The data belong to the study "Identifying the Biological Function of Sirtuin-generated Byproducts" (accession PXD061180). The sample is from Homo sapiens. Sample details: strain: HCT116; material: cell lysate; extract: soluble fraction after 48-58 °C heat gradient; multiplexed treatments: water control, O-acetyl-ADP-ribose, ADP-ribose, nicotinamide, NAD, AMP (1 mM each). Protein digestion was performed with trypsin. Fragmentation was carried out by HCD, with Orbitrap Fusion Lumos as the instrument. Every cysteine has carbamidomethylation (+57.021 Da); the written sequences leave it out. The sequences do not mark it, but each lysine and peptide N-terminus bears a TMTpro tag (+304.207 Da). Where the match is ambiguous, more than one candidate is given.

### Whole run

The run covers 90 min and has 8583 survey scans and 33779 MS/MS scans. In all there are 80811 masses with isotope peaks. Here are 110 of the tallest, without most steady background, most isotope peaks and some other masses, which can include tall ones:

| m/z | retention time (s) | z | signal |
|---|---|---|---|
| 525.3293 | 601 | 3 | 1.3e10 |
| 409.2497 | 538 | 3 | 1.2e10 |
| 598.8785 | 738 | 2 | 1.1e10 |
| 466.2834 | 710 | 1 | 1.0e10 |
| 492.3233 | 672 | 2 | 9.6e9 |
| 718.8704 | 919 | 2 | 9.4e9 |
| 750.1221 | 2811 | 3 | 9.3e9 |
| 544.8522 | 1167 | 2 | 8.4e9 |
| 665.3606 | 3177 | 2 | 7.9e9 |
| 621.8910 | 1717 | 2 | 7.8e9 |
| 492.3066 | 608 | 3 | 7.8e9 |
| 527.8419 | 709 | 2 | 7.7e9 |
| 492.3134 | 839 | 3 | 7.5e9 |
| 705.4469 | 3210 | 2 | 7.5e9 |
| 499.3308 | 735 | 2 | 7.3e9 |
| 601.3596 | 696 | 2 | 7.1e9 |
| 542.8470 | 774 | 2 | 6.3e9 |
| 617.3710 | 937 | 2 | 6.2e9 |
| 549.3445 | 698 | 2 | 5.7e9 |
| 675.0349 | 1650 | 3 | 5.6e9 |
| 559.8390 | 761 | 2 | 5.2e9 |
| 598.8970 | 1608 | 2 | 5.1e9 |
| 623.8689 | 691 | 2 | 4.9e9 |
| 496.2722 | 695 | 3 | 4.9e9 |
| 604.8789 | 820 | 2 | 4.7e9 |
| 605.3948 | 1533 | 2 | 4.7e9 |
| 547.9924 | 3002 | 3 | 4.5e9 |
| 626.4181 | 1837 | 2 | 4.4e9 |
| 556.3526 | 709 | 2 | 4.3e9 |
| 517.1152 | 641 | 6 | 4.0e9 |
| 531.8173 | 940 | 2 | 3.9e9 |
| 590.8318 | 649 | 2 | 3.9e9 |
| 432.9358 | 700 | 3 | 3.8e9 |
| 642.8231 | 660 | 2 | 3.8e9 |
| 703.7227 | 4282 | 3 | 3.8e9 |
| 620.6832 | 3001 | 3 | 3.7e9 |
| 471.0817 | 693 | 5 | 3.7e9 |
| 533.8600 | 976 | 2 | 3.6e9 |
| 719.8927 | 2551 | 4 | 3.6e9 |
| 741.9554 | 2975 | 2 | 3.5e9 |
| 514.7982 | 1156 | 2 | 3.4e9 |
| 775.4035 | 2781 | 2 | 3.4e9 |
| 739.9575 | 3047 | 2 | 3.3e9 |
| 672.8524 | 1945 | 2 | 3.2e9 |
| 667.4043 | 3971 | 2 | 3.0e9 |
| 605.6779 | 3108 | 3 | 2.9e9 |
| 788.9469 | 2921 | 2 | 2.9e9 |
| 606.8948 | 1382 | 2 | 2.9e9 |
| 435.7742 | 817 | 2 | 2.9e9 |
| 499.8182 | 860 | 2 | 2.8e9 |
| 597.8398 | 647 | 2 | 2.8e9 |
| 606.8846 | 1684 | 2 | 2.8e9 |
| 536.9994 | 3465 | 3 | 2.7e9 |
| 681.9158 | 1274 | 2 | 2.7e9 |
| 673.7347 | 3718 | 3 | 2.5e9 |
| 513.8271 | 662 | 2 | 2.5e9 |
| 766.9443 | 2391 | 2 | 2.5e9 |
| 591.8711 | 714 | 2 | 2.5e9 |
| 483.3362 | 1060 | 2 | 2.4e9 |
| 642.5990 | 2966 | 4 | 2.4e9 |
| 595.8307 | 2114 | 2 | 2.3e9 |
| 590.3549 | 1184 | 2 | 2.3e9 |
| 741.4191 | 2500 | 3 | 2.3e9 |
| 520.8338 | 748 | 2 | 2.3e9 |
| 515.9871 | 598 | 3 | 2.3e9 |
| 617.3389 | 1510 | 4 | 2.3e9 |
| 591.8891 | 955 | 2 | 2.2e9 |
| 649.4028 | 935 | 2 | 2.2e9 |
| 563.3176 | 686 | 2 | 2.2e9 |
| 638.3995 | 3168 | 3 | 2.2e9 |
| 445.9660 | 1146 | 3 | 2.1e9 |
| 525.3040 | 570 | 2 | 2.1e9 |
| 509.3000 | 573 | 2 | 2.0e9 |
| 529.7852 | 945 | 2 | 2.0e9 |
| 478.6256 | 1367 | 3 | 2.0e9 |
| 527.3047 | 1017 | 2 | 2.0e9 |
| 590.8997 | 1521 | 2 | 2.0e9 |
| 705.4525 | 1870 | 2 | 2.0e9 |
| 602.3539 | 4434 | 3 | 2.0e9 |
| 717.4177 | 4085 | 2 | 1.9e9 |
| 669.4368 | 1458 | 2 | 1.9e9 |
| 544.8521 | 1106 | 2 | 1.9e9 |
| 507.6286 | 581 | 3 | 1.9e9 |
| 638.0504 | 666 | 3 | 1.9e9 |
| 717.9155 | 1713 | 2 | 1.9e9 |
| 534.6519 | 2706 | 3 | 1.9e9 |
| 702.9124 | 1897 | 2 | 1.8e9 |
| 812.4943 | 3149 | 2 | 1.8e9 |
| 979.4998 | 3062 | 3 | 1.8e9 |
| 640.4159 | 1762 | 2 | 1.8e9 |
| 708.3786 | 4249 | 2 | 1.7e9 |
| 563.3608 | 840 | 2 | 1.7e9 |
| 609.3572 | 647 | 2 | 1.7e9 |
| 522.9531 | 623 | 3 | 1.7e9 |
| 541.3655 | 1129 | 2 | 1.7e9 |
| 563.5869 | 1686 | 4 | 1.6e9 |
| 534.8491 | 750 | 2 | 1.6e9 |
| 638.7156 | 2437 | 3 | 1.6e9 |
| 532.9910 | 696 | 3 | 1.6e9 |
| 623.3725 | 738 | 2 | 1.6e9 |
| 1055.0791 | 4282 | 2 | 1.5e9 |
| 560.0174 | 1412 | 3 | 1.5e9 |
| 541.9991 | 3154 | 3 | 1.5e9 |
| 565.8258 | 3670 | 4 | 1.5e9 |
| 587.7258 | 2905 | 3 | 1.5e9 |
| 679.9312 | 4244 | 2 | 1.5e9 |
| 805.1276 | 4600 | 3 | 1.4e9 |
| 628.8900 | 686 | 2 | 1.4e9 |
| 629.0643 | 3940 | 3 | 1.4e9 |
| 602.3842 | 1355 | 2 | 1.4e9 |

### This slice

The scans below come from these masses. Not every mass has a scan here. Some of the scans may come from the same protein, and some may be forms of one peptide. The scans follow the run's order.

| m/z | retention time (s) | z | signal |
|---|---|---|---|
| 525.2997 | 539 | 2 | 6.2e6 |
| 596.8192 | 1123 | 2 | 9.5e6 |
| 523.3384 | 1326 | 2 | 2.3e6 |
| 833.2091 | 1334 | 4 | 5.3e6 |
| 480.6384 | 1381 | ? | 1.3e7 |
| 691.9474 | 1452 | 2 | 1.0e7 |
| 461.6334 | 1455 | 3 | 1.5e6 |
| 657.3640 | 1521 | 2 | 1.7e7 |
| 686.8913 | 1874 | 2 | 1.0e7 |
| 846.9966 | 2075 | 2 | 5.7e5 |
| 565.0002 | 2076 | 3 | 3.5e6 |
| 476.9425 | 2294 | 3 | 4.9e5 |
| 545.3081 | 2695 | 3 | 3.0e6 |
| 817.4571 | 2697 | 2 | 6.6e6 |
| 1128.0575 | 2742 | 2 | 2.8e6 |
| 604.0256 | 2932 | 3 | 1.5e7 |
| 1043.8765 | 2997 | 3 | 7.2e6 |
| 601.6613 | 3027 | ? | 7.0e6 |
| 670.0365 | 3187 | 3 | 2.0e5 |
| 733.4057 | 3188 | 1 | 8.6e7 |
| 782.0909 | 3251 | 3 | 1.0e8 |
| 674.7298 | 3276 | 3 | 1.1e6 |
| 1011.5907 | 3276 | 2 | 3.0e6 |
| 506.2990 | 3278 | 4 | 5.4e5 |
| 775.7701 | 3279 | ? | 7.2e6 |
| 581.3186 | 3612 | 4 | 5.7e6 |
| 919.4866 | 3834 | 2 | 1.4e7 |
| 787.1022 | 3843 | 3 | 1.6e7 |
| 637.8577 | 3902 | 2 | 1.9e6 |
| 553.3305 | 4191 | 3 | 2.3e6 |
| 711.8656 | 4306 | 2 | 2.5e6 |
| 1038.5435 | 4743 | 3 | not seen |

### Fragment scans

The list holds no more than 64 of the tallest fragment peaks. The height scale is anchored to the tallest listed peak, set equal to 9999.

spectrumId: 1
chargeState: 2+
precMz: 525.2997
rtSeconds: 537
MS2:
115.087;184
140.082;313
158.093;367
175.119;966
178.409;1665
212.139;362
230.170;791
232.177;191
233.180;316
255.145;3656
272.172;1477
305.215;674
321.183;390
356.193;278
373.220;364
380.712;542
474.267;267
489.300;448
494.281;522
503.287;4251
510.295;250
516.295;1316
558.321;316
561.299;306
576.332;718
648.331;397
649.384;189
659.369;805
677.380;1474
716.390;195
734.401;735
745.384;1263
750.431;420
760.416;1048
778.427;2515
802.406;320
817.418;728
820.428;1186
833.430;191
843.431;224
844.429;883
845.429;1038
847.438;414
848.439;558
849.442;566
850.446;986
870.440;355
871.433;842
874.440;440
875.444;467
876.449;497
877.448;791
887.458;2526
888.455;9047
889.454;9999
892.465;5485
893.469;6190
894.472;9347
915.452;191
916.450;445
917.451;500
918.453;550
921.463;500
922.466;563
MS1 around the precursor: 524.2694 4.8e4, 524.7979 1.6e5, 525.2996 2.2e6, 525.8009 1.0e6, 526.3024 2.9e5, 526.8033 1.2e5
Peak assignments:
175.119	y1 +R
272.172	y2 +P
373.220	y3 +T
474.267	y4 +T
561.299	y5 +S
648.331	y6 +S
489.300	b2 +PS
576.332	b3 +S
677.380	b4 +T
778.427	b5 +T
158.093	y1-NH3
255.145	y2-NH3
356.193	y3-NH3
558.321	b3-H2O
659.369	b4-H2O
760.416	b5-H2O
649.384	a4
750.431	a5
516.295	precursor-H2O^2
305.215	intact tag
Top candidate: PSSTTPR
How sure: confident, 99%

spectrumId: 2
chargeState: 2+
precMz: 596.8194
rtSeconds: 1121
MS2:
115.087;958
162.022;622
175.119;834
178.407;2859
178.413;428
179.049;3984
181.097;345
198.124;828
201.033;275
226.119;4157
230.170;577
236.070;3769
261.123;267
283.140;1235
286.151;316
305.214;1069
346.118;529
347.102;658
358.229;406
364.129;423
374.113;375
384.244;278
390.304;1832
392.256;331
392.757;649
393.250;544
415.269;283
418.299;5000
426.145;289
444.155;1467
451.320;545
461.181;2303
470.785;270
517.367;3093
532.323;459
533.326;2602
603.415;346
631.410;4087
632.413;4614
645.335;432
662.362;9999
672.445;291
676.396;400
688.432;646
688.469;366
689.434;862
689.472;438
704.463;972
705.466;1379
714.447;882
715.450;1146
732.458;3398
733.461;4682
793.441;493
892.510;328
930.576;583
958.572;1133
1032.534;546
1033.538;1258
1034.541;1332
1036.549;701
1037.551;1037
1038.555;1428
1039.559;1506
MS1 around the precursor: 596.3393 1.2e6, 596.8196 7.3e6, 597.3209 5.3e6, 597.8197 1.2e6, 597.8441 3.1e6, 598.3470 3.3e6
Peak assignments:
179.049	y1 +C
236.070	y2 +G
364.129	y3 +Q
461.181	y4 +P
418.299	b1 +I
517.367	b2 +V
631.410	b3 +N
732.458	b4 +T
346.118	y3-H2O
347.102	y3-NH3
444.155	y4-NH3
714.447	b4-H2O
390.304	a1
603.415	a3
704.463	a4
283.140	PQG internal
305.214	intact tag
Top candidate: IVNTPQGC
How sure: confident, 99%

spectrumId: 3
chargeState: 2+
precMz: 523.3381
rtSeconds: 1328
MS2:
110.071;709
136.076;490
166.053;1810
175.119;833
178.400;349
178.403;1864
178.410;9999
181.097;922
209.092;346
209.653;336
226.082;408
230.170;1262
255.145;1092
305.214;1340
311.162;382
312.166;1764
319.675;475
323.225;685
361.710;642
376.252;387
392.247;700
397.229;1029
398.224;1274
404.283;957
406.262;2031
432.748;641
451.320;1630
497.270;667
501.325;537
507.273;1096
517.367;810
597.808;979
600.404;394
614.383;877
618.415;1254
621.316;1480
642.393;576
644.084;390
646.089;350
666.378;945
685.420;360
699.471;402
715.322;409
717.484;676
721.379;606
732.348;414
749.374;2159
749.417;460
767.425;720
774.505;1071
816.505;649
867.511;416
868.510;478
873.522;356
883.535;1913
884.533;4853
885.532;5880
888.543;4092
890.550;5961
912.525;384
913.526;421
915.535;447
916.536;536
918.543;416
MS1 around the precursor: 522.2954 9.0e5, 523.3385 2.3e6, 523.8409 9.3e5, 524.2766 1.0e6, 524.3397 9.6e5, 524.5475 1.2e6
Peak assignments:
175.119	y1 +R
642.393	y6
404.283	b1 +V
517.367	b2 +I
618.415	b3 +T
717.484	b4 +V
774.505	b5 +G
255.145	y2-NH3
312.166	y3-NH3
600.404	b3-H2O
699.471	b4-H2O
305.214	intact tag
Top candidate: VITVGPR
How sure: likely, 80%
Alternative assignments: another sequence or form (unlikely, 20%)

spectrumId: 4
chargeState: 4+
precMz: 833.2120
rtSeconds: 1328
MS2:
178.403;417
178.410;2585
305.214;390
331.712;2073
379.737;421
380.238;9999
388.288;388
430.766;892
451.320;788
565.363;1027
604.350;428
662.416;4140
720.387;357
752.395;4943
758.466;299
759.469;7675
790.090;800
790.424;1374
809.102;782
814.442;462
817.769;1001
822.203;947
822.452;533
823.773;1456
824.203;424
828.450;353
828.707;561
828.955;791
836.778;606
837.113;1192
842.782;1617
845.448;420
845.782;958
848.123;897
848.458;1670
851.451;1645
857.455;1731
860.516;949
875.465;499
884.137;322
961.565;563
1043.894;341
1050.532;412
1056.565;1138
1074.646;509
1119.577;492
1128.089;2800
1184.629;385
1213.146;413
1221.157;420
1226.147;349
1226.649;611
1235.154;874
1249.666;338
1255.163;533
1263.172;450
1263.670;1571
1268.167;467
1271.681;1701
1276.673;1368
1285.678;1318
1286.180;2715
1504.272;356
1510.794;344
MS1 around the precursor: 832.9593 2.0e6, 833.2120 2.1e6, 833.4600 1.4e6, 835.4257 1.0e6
Peak assignments:
451.320	y1 +K
565.363	y2 +N
662.416	y3 +P
331.712	y3^2
759.469	y4 +P
380.238	y4^2
961.565	y6 +TT
1074.646	y7 +I
430.766	b6^2
1128.089	b20^2
752.395	b20^3
1184.629	b21^2 +I
790.090	b21^3
1235.154	b22^2 +T
823.773	b22^3
1285.678	b23^2 +T
857.455	b23^3
1119.577	b20-NH3^2
1226.147	b22-H2O^2
1226.649	b22-NH3^2
1276.673	b23-H2O^2
828.450	precursor-H2O^4
828.707	precursor-NH3^4
305.214	intact tag
790.424	b21^3 isotope
828.955	precursor-NH3^4 isotope
1286.180	b23^2 isotope
Top candidate: SAGIARPEEGRPVVSGTGNDITTPPNK with an M+1 precursor
How sure: probable, 90%

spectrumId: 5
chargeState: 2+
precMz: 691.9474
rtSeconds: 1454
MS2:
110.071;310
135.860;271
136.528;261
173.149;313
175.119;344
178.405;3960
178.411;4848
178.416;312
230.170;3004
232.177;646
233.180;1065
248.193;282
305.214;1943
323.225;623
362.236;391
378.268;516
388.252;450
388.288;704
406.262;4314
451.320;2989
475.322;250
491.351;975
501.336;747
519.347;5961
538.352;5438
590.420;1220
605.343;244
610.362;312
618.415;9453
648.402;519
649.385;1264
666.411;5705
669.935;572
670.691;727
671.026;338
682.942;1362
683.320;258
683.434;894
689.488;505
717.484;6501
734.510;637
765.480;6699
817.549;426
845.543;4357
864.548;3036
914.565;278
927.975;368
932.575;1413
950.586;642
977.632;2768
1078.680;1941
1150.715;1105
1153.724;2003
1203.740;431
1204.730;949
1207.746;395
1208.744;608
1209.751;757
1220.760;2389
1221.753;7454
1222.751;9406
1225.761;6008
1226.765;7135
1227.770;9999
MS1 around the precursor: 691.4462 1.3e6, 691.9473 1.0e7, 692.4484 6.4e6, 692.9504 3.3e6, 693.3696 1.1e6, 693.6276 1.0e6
Peak assignments:
451.320	y1 +K
538.352	y2 +S
666.411	y3 +Q
765.480	y4 +V
864.548	y5 +V
977.632	y6 +L
406.262	b1 +T
519.347	b2 +L
618.415	b3 +V
717.484	b4 +V
845.543	b5 +Q
932.575	b6 +S
648.402	y3-H2O
649.385	y3-NH3
501.336	b2-H2O
914.565	b6-H2O
378.268	a1
491.351	a2
590.420	a3
689.488	a4
817.549	a5
682.942	precursor-H2O^2
683.434	precursor-NH3^2
305.214	intact tag
Top candidate: TLVVQSK
How sure: confident, 99%

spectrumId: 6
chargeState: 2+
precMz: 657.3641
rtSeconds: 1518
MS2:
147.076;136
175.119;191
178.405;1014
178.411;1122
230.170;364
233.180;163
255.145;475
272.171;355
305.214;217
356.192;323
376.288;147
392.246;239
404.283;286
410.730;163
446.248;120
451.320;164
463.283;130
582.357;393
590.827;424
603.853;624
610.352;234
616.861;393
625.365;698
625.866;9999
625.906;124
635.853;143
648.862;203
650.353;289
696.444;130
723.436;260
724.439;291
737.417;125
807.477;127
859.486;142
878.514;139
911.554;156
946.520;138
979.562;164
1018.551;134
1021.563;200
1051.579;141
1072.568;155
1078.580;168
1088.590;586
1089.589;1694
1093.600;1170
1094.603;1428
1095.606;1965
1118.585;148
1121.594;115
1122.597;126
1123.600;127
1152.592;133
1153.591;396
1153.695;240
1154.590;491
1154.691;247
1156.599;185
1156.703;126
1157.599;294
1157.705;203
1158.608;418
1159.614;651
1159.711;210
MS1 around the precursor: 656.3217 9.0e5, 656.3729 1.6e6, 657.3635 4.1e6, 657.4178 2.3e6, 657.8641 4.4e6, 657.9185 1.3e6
Peak assignments:
175.119	y1 +R
272.171	y2 +P
392.246	b1 +S
463.283	b2 +A
610.352	b3 +F
723.436	b4 +L
255.145	y2-NH3
356.192	y3-NH3
1121.594	b8-H2O
582.357	a3
625.365	precursor-CH4SO^2
305.214	intact tag
1122.597	b8-H2O isotope
1123.600	b8-H2O 2nd isotope
Top candidate: SAFLM[Oxidation]ATPR
How sure: likely, 80%
Alternative assignments: another sequence or form (unlikely, 20%)

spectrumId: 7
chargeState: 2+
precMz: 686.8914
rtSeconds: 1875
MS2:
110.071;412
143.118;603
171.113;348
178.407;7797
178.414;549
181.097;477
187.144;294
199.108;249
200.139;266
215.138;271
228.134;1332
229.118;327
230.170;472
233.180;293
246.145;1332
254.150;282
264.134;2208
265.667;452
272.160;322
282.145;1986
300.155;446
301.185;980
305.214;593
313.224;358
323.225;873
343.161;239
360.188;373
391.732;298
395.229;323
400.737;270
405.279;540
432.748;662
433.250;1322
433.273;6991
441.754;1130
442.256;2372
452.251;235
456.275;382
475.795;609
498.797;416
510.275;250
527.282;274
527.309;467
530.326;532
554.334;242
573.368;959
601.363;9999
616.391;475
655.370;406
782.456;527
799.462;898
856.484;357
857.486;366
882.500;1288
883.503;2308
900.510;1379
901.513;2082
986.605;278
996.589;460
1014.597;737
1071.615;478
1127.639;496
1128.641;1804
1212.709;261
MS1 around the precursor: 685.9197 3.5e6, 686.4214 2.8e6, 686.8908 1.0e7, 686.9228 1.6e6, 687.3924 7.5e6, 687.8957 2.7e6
Peak assignments:
246.145	y2 +LN
360.188	y4 +GG
433.273	b1 +Q
530.326	b2 +P
601.363	b3 +A
799.462	b5 +PT
900.510	b6 +T
1127.639	b9 +IGG
228.134	y2-H2O
229.118	y2-NH3
343.161	y4-NH3
882.500	b6-H2O
405.279	a1
573.368	a3
254.150	TIG-H2O internal
272.160	TIG internal
282.145	PTT-H2O internal
300.155	PTT internal
527.282	PTTIGG internal
305.214	intact tag
Top candidate: QPAPTTIGGLN
How sure: confident, 99%

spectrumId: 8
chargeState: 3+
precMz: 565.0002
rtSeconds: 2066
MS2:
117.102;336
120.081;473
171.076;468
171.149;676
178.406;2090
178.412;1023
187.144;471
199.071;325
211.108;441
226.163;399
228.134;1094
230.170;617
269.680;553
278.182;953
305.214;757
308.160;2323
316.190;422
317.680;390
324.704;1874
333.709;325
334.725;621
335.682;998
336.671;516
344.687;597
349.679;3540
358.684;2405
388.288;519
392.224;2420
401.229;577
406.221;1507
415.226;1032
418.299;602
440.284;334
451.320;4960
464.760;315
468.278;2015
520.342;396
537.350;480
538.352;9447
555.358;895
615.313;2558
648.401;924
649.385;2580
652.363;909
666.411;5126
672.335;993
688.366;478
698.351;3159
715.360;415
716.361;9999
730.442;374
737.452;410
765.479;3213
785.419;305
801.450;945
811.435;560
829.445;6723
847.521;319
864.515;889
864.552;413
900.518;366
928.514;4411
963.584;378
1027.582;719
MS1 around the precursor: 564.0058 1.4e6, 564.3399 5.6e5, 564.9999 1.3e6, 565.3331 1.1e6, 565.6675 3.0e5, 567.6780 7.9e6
Compared with scan 5, this peptide measures about 310.10 Da heavier. Shared peaks include scan 5's y1, y2, y3, y4 and y5. Shifted by that mass: that scan's b1 to 716.361 (b3 here), b2 to 829.445 (b4 here), b3 to 928.514 (b5 here), b4 to 1027.582 (b6 here).
Peak assignments:
451.320	y1 +K
226.163	y1^2
538.352	y2 +S
269.680	y2^2
666.411	y3 +Q
333.709	y3^2
765.479	y4 +V
864.552	y5 +V
468.278	b1 +Y
615.313	b2 +M[Oxidation]
716.361	b3 +T
829.445	b4 +L
928.514	b5 +V
1027.582	b6 +V
520.342	y2-H2O
648.401	y3-H2O
649.385	y3-NH3
324.704	y3-H2O^2
847.521	y5-NH3
652.363	b3-CH4SO
698.351	b3-H2O
811.435	b4-H2O
864.515	b5-CH4SO
963.584	b6-CH4SO
440.284	a1
688.366	a3
801.450	a4
900.518	a5
228.134	VQ internal
305.214	intact tag
Top candidate: YM[Oxidation]TLVVQSK
How sure: confident, 99%

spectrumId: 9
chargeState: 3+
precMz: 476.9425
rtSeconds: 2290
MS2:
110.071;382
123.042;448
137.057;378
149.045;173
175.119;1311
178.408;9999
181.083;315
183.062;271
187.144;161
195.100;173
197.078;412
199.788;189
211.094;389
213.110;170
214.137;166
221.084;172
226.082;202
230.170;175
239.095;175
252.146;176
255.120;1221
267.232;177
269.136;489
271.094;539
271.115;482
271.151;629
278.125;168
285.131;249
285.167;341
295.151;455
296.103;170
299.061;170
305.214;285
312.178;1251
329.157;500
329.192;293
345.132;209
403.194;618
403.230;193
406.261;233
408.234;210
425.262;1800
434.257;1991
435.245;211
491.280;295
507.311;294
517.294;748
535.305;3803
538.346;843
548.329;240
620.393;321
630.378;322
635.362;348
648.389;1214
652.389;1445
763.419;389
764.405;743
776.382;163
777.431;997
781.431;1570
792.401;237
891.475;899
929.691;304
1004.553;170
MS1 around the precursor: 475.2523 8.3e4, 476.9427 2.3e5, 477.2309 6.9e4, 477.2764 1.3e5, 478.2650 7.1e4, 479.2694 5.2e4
Peak assignments:
175.119	y1 +R
312.178	y2 +H
425.262	y3 +L
538.346	y4 +L
652.389	y5 +N
781.431	y6 +E
434.257	b1 +E
535.305	b2 +T
648.389	b3 +I
777.431	b4 +E
891.475	b5 +N
1004.553	b6 +L
295.151	y2-NH3
408.234	y3-NH3
635.362	y5-NH3
763.419	y6-H2O
764.405	y6-NH3
517.294	b2-H2O
630.378	b3-H2O
406.261	a1
507.311	a2
620.393	a3
110.071	immonium H
305.214	intact tag
Top candidate: ETIENLLHR
How sure: confident, 99%

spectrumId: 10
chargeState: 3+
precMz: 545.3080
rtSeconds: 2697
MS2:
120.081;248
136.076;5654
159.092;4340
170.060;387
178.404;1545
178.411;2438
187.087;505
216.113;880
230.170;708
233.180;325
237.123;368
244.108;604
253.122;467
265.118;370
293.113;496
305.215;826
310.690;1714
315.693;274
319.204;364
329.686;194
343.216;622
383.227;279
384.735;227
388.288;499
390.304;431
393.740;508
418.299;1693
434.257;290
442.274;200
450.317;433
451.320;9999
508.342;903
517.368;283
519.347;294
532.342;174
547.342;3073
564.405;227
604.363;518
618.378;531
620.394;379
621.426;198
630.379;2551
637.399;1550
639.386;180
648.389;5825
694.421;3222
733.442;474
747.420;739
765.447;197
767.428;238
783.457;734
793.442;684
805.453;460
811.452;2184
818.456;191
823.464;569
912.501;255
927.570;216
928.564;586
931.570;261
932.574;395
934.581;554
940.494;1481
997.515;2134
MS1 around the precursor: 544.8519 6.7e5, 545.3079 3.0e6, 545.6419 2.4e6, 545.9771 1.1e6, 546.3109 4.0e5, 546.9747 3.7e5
Peak assignments:
451.320	y1 +K
637.399	y2 +W
319.204	y2^2
694.421	y3 +G
823.464	y4 +E
418.299	b1 +L
547.342	b2 +E
648.389	b3 +T
811.452	b4 +Y
940.494	b5 +E
997.515	b6 +G
310.690	y2-NH3^2
805.453	y4-H2O
630.379	b3-H2O
793.442	b4-H2O
390.304	a1
519.347	a2
620.394	a3
783.457	a4
912.501	a5
216.113	GW-CO internal
237.123	TY-CO internal
244.108	GW internal
265.118	TY internal
293.113	YE internal
136.076	immonium Y
159.092	immonium W
305.215	intact tag
Top candidate: LETYEGWK
How sure: confident, 99%

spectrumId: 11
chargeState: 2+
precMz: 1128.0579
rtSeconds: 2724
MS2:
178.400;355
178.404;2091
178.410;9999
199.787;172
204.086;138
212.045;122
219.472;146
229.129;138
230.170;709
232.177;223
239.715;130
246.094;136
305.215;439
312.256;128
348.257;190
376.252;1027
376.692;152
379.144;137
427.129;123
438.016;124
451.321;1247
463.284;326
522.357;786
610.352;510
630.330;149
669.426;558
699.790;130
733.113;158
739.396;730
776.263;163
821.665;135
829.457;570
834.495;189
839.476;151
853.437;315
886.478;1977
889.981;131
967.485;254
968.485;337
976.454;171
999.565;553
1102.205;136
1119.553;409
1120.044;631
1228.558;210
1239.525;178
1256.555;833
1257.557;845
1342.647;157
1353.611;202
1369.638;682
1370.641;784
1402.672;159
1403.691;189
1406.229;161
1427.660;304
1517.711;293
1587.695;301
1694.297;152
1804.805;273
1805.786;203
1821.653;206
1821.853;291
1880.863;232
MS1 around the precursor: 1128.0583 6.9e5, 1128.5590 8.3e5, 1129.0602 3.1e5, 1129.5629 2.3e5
Peak assignments:
451.321	y1 +K
522.357	y2 +A
669.426	y3 +F
829.457	y4 +C
886.478	y5 +G
999.565	y6 +I
1402.672	y9 +NCE
376.252	b1 +A
463.284	b2 +S
610.352	b3 +F
739.396	b4 +E
853.437	b5 +N
967.485	b6 +N
1256.555	b8 +CE
1369.638	b9 +I
1804.805	b13
1239.525	b8-NH3
348.257	a1
1228.558	a8
1119.553	precursor-NH3^2
379.144	CFA internal
305.215	intact tag
1257.557	b8 isotope
1370.641	b9 isotope
Top candidate: ASFENNCEIGCFAK
How sure: confident, 99%

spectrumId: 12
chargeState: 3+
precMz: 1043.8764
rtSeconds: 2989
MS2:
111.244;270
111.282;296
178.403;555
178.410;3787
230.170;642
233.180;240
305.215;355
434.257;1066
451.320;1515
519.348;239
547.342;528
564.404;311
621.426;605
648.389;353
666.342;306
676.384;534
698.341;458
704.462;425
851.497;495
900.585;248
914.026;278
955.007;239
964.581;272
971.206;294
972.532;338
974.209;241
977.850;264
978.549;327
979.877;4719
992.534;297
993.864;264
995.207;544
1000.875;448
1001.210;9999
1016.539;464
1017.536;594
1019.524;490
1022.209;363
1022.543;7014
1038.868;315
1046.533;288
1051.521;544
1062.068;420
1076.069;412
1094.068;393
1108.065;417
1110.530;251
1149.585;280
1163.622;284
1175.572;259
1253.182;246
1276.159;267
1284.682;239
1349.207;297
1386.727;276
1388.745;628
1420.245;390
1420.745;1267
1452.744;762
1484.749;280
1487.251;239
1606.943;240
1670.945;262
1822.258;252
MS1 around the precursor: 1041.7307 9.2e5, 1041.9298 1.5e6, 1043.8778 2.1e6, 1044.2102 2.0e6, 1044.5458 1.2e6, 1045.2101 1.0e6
Peak assignments:
451.320	y1 +K
564.404	y2 +L
621.426	y3 +G
434.257	b1 +E
547.342	b2 +I
676.384	b3 +E
1110.530	b7
698.341	b9^2 +ER
1051.521	b16^2
1108.065	b17^2 +I
1046.533	b7-CH4SO
1175.572	b8-CH4SO
519.348	a2
648.389	a3
1022.543	precursor-CH4SO^3
305.215	intact tag
Top candidate: EIEM[Oxidation]ASEERPPAQALEIM[Dioxidation]MGLK
How sure: unlikely, 20%
Alternative assignments: EIEM[Oxidation]ASEERPPAQALEIMM[Dioxidation]GLK (unlikely, 20%); another sequence or form (possible, 60%)
Same sequence; the site is what is uncertain.

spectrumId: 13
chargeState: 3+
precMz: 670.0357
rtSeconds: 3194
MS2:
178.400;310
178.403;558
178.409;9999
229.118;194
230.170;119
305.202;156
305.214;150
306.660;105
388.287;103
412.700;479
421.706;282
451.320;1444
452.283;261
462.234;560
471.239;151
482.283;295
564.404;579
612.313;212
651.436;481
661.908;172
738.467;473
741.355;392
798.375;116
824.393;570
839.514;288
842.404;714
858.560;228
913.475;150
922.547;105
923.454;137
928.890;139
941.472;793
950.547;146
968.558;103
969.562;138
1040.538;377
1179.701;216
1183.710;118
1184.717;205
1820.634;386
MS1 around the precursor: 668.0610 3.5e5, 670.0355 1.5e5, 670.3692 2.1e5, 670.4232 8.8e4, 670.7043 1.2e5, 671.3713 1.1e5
Peak assignments:
451.320	y1 +K
564.404	y2 +L
651.436	y3 +S
738.467	y4 +S
839.514	y5 +T
968.558	y6 +E
452.283	b1 +F
612.313	b2 +C
741.355	b3 +E
842.404	b4 +T
941.472	b5 +V
1040.538	b6 +V
950.547	y6-H2O
824.393	b4-H2O
923.454	b5-H2O
913.475	a5
305.214	intact tag
Top candidate: FCETVVETSSLK
How sure: confident, 99%

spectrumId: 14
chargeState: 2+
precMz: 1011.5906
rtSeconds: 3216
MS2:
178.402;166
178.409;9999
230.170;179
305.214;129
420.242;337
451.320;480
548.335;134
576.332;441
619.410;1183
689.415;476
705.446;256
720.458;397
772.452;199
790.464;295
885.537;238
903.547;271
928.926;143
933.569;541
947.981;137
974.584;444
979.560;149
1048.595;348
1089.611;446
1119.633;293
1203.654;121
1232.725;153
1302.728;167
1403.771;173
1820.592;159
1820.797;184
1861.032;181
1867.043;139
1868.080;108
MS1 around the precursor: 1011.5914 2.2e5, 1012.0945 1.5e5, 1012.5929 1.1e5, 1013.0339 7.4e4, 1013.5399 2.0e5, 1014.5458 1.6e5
Peak assignments:
451.320	y1 +K
619.410	y3 +PA
720.458	y4 +T
933.569	y6 +NV
1048.595	y7 +N[Deamidated]
1119.633	y8 +A
1232.725	y9 +L
420.242	b1 +D
576.332	b3 +GV
689.415	b4 +L
790.464	b5 +T
903.547	b6 +L
974.584	b7 +A
1089.611	b8 +N[Deamidated]
1203.654	b9 +N
1302.728	b10 +V
1403.771	b11 +T
772.452	b5-H2O
885.537	b6-H2O
548.335	a3
305.214	intact tag
Top candidate: DGVLTLAN[Deamidated]NVTPAK
How sure: confident, 99%

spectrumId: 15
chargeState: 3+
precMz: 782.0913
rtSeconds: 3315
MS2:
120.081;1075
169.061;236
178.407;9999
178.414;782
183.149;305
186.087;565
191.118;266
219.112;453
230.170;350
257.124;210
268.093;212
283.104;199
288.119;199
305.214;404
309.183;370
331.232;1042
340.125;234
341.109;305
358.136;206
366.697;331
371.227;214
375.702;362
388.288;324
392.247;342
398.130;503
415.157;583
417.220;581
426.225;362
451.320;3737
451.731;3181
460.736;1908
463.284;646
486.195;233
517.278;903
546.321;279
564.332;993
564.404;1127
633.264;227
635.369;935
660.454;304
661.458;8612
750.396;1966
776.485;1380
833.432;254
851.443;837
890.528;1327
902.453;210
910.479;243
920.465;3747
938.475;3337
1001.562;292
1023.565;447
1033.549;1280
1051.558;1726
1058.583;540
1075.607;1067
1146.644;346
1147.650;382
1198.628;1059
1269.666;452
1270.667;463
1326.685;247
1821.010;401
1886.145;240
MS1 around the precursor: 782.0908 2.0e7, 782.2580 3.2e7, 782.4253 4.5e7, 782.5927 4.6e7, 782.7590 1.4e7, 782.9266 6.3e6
Peak assignments:
451.320	y1 +K
564.404	y2 +L
661.458	y3 +P
331.232	y3^2
776.485	y4 +D
890.528	y5 +N
1075.607	y7 +GQ
1146.644	y8 +A
392.247	b1 +S
463.284	b2 +A
564.332	b3 +T
635.369	b4 +A
750.396	b5 +D
851.443	b6 +T
938.475	b7 +S
1051.558	b8 +I
1198.628	b9 +F
1269.666	b10 +A
1326.685	b11 +G
1001.562	y6-NH3
1058.583	y7-NH3
546.321	b3-H2O
833.432	b6-H2O
920.465	b7-H2O
1033.549	b8-H2O
910.479	a7
1023.565	a8
186.087	GQ internal
191.118	FA-CO internal
219.112	FA internal
257.124	AGQ internal
288.119	TAD internal
358.136	QND internal
415.157	GQND internal
120.081	immonium F
305.214	intact tag
1147.650	y8 isotope
1270.667	b10 isotope
Top candidate: SATADTSIFAGQNDPLK
How sure: confident, 99%

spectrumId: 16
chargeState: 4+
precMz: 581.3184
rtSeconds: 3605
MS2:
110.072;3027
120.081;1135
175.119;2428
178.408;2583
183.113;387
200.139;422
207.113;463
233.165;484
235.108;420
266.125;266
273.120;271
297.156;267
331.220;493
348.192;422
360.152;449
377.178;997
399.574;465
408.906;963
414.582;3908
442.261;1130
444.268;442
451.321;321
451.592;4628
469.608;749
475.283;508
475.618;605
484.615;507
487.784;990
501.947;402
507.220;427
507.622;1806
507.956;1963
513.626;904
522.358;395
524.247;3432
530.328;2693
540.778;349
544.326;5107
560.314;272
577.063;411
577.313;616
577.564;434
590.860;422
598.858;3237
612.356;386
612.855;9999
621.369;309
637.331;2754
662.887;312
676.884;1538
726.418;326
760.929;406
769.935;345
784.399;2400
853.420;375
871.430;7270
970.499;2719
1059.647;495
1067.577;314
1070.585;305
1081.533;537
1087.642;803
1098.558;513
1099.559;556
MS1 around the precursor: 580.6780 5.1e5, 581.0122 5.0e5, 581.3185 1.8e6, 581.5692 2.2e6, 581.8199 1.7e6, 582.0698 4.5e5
Peak assignments:
175.119	y1 +R
377.178	y3 +SD
524.247	y4 +F
637.331	y5 +L
784.399	y6 +F
871.430	y7 +S
970.499	y8 +V
1098.558	y9 +Q
331.220	b3^2 +SLR
444.268	b5^2 +PE
487.784	b6^2 +S
1087.642	b7 +L
544.326	b7^2
612.855	b8^2 +H
408.906	b8^3
676.884	b9^2 +Q
451.592	b9^3
726.418	b10^2 +V
484.615	b10^3
769.935	b11^2 +S
513.626	b11^3
273.120	y2-NH3
360.152	y3-NH3
507.220	y4-NH3
853.420	y7-H2O
1081.533	y9-NH3
540.778	y9-H2O^2
760.929	b11-H2O^2
1059.647	a7
577.063	precursor-NH3^4
207.113	SF-CO internal
235.108	SF internal
266.125	HQ internal
348.192	SFL internal
110.072	immonium H
120.081	immonium F
577.313	precursor-NH3^4 isotope
577.564	precursor-NH3^4 2nd isotope
1099.559	y9 isotope
Top candidate: SLRPESLHQVSFLFSDR
How sure: confident, 99%

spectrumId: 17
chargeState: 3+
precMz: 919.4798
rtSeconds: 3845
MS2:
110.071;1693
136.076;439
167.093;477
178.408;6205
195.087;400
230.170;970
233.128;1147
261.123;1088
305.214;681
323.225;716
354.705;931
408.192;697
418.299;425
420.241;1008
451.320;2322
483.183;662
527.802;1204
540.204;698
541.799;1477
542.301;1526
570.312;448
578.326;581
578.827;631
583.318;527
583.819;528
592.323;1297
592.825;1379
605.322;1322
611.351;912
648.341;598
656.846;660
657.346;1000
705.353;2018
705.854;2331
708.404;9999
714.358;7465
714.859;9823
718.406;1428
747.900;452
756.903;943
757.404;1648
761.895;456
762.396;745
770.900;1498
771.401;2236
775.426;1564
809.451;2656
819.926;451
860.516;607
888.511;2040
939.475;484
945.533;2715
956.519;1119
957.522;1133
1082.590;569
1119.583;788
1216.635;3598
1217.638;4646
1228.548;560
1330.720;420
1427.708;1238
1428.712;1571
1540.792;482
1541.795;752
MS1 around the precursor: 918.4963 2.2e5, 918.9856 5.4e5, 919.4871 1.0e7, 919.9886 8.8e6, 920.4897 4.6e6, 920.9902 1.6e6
Peak assignments:
451.320	y1 +K
611.351	y2 +C
708.404	y3 +P
354.705	y3^2
809.451	y4 +T
956.519	y5 +F
1119.583	y6 +Y
1216.635	y7 +P
420.241	b1 +D
605.322	b3 +GQ
718.406	b4 +L
775.426	b5 +G
888.511	b6 +L
945.533	b7 +G
1082.590	b8 +H
541.799	b8^2
592.323	b9^2 +T
656.846	b10^2 +E
1427.708	b11 +D
714.358	b11^2
1540.792	b12 +I
770.900	b12^2
583.318	b9-H2O^2
705.353	b11-H2O^2
761.895	b12-H2O^2
860.516	a6
167.093	GH-CO internal
195.087	GH internal
233.128	PY-CO internal
261.123	PY internal
408.192	PYF internal
483.183	HTED internal
110.071	immonium H
136.076	immonium Y
305.214	intact tag
542.301	b8^2 isotope
583.819	b9-H2O^2 isotope
592.825	b9^2 isotope
657.346	b10^2 isotope
705.854	b11-H2O^2 isotope
714.859	b11^2 isotope
762.396	b12-H2O^2 isotope
771.401	b12^2 isotope
957.522	y5 isotope
1217.638	y7 isotope
1428.712	b11 isotope
1541.795	b12 isotope
Top candidate: DGQLGLGHTEDIPYFTPCK
How sure: confident, 99%

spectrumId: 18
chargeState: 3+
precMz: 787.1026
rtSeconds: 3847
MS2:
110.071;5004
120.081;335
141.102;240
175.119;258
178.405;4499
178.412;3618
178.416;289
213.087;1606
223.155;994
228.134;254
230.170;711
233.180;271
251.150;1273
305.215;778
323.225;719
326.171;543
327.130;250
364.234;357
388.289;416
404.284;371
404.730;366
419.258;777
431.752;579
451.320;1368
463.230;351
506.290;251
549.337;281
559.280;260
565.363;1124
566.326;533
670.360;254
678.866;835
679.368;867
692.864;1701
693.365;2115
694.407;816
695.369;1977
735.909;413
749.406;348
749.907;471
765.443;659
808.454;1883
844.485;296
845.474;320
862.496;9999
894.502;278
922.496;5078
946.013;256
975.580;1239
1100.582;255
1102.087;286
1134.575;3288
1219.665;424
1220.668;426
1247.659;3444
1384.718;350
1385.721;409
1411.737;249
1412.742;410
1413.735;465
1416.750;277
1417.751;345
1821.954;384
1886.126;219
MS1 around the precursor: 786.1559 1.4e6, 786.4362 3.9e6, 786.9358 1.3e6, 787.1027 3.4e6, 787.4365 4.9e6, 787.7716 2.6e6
Peak assignments:
451.320	y1 +K
565.363	y2 +N
694.407	y3 +E
765.443	y4 +A
862.496	y5 +P
431.752	y5^2
975.580	y6 +L
419.258	b1 +N
566.326	b2 +F
695.369	b3 +E
808.454	b4 +L
922.496	b5 +N
1134.575	b7 +PD
1247.659	b8 +L
1384.718	b9 +H
692.864	b9^2
749.406	b10^2 +L
844.485	y5-H2O
845.474	y5-NH3
894.502	a5
1219.665	a8
213.087	PD internal
223.155	LH-CO internal
228.134	LN internal
251.150	LH internal
326.171	PDL internal
327.130	NPD internal
364.234	LHL internal
463.230	PDLH internal
110.071	immonium H
120.081	immonium F
305.215	intact tag
693.365	b9^2 isotope
749.907	b10^2 isotope
1220.668	a8 isotope
1385.721	b9 isotope
Top candidate: NFELNPDLHLPAENK
How sure: confident, 99%

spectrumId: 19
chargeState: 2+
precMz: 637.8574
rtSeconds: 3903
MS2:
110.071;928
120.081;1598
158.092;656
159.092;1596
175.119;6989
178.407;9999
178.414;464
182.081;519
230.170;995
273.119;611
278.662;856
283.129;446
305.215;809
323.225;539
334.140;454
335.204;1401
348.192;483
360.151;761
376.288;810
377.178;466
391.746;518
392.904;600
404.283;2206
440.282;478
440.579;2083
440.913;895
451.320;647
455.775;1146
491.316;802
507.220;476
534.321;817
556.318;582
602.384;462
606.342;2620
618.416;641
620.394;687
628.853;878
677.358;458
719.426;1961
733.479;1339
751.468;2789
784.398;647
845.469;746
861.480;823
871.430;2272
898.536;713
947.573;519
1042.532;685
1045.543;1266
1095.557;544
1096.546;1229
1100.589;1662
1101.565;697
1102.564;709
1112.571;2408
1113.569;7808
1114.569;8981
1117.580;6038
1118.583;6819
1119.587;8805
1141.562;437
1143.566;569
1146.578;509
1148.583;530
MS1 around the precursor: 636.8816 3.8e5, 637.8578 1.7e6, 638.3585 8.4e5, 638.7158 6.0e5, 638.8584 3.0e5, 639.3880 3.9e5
Compared with scan 16, the neutral mass is about 1047.54 Da lighter. Recurring here: that scan's y1, y3, y6 and y7.
Peak assignments:
175.119	y1 +R
377.178	y3 +SD
784.398	y6 +FLF
871.430	y7 +S
404.283	b1 +V
491.316	b2 +S
751.468	b4 +FL
898.536	b5 +F
1100.589	b7 +SD
158.092	y1-NH3
273.119	y2-NH3
360.151	y3-NH3
507.220	y4-NH3
376.288	a1
628.853	precursor-H2O^2
348.192	SFL internal
120.081	immonium F
305.215	intact tag
Top candidate: VSFLFSDR
How sure: confident, 98%

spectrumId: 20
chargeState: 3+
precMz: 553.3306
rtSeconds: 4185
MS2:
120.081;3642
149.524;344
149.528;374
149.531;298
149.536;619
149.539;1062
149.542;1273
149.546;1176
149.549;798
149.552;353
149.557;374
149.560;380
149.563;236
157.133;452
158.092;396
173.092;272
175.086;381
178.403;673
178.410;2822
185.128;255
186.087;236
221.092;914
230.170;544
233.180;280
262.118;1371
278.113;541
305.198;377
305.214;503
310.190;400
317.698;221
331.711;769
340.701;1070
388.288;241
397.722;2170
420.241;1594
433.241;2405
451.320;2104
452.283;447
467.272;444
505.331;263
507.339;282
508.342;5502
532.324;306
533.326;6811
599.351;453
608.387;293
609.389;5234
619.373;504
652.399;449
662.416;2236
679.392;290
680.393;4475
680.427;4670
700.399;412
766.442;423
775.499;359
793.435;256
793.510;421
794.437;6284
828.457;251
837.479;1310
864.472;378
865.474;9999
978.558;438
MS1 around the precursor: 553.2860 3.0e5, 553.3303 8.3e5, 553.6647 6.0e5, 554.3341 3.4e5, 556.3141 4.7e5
Peak assignments:
451.320	y1 +K
508.342	y2 +G
609.389	y3 +T
305.198	y3^2
680.427	y4 +A
793.510	y5 +I
420.241	b1 +D
533.326	b2 +L
680.393	b3 +F
794.437	b4 +N
865.474	b5 +A
978.558	b6 +I
662.416	y4-H2O
331.711	y4-H2O^2
775.499	y5-H2O
505.331	a2
652.399	a3
766.442	a4
837.479	a5
157.133	AI-CO internal
158.092	NA-CO internal
173.092	AT internal
185.128	AI internal
186.087	NA internal
262.118	FN internal
120.081	immonium F
305.214	intact tag
Top candidate: DLFNAIATGK
How sure: confident, 99%

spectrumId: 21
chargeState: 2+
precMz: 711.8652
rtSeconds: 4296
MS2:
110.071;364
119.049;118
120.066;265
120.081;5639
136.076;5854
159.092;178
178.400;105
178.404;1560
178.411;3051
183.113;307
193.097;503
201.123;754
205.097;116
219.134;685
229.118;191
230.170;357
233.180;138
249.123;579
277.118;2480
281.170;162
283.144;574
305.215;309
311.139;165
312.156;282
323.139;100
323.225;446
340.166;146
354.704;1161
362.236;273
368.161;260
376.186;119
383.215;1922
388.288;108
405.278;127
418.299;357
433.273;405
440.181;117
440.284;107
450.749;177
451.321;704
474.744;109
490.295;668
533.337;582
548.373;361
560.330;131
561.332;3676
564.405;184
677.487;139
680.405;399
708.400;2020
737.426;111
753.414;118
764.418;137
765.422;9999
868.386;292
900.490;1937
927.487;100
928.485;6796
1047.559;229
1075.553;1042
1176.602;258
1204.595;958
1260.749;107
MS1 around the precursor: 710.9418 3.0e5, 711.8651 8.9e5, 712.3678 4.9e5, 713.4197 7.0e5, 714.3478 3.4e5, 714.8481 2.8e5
Peak assignments:
120.066	y1 +T
219.134	y2 +V
362.236	b1 +G
433.273	b2 +A
490.295	b3 +G
561.332	b4 +A
708.400	b5 +F
765.422	b6 +G
928.485	b7 +Y
1075.553	b8 +F
1204.595	b9 +E
201.123	y2-H2O
405.278	a2
533.337	a4
680.405	a5
737.426	a6
900.490	a7
1047.559	a8
1176.602	a9
205.097	FG internal
229.118	EV internal
249.123	FE-CO internal
277.118	FE internal
283.144	YF-CO internal
311.139	YF internal
368.161	FGY internal
376.186	FEV internal
440.181	YFE internal
120.081	immonium F
136.076	immonium Y
305.215	intact tag
Top candidate: GAGAFGYFEVT
How sure: confident, 99%

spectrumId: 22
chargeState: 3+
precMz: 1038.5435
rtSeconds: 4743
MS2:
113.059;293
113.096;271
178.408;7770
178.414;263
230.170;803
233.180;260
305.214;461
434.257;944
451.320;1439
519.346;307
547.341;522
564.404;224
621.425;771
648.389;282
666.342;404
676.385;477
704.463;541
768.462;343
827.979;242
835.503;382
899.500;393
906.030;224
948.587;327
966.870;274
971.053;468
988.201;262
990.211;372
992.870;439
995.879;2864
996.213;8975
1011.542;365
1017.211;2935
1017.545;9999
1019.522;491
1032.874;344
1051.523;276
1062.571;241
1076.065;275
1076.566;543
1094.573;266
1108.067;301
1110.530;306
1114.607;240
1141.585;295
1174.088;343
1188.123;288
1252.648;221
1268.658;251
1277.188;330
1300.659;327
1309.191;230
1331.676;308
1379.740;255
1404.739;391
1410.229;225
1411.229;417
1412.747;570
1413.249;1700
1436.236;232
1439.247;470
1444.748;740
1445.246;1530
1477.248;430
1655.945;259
Peak assignments:
451.320	y1 +K
564.404	y2 +L
621.425	y3 +G
768.462	y4 +M[Oxidation]
899.500	y5 +M
434.257	b1 +E
547.341	b2 +I
676.385	b3 +E
1110.530	b7
1051.523	b16^2
1108.067	b17^2 +I
704.463	y4-CH4SO
835.503	y5-CH4SO
948.587	y6-CH4SO
1331.676	y21-H2O^2
519.346	a2
648.389	a3
1017.211	precursor-CH4SO^3
1032.874	precursor-NH3^3
305.214	intact tag
1017.545	precursor-CH4SO^3 isotope
Top candidate: EIEM[Oxidation]ASEERPPAQALEIMM[Oxidation]GLK
How sure: probable, 85%
Alternative assignments: another sequence or form (unlikely, 15%)

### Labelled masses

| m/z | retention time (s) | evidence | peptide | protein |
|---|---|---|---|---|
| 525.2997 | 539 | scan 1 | PSSTTPR | MAP4 |
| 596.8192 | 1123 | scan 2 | IVNTPQGC | NRDC |
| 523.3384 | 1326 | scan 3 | VITVGPR (uncertain) | CAT, if the peptide is right |
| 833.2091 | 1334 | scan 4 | SAGIARPEEGRPVVSGTGNDITTPPNK with an M+1 precursor | a variant or close relative of MAP4 |
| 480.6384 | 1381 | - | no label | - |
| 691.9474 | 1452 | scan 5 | TLVVQSK | NRDC |
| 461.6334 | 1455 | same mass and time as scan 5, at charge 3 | TLVVQSK | NRDC |
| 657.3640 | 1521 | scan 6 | SAFLM[Oxidation]ATPR (uncertain) | EFTUD2, if the peptide is right |
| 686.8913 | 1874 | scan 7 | QPAPTTIGGLN | MAP4 |
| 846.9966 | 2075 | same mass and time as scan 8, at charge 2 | YM[Oxidation]TLVVQSK | NRDC |
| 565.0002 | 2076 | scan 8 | YM[Oxidation]TLVVQSK | NRDC |
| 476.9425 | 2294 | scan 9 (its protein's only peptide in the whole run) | ETIENLLHR | ZBTB40 (rests on one peptide) |
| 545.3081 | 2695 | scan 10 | LETYEGWK | SERGEF |
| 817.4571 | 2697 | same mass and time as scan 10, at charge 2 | LETYEGWK | SERGEF |
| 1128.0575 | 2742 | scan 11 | ASFENNCEIGCFAK | EIF6 |
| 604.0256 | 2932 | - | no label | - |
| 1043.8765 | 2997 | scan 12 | EIEM[Oxidation]ASEERPPAQALEIM[Dioxidation]MGLK (only a guess) | MAP4, if the peptide is right |
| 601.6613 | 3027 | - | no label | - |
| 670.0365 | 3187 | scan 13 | FCETVVETSSLK | EFTUD2 |
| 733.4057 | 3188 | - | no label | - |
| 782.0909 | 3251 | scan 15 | SATADTSIFAGQNDPLK | MAP4 |
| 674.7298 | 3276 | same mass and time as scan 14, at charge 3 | DGVLTLAN[Deamidated]NVTPAK | MAP4 |
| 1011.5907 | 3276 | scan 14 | DGVLTLAN[Deamidated]NVTPAK | MAP4 |
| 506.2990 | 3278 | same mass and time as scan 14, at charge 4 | DGVLTLAN[Deamidated]NVTPAK | MAP4 |
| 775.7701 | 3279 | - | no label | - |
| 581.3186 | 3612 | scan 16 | SLRPESLHQVSFLFSDR | CAT |
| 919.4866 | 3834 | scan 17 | DGQLGLGHTEDIPYFTPCK | SERGEF |
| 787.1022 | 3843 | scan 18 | NFELNPDLHLPAENK | NRDC |
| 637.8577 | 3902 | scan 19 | VSFLFSDR | CAT |
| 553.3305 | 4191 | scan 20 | DLFNAIATGK | CAT |
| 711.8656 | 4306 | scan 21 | GAGAFGYFEVT | CAT |
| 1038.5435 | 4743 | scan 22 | EIEM[Oxidation]ASEERPPAQALEIMM[Oxidation]GLK | MAP4 |

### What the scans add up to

- Scans 1, 4, 7, 14, 15 and 22: 6 peptides of Microtubule-associated protein 4 (MAP4, P27816) or of its close relatives. Scan 12 may belong here too.
- Scans 2, 5, 8 and 18: 4 peptides of Nardilysin (NRDC, O43847). These scans cover residues 378-386, 647-661 and 683-690 of its 1151 residues.
- Scans 10 and 17: 2 peptides of Secretion-regulating guanine nucleotide exchange factor (SERGEF, Q9UGK8). These scans cover residues 78-96 and 301-308 of its 458 residues.
- Scans 16, 19, 20 and 21: 4 peptides of Catalase (CAT, P04040). These scans cover residues 78-88, 187-203 and 264-273 of its 527 residues. Scan 3 may belong here too.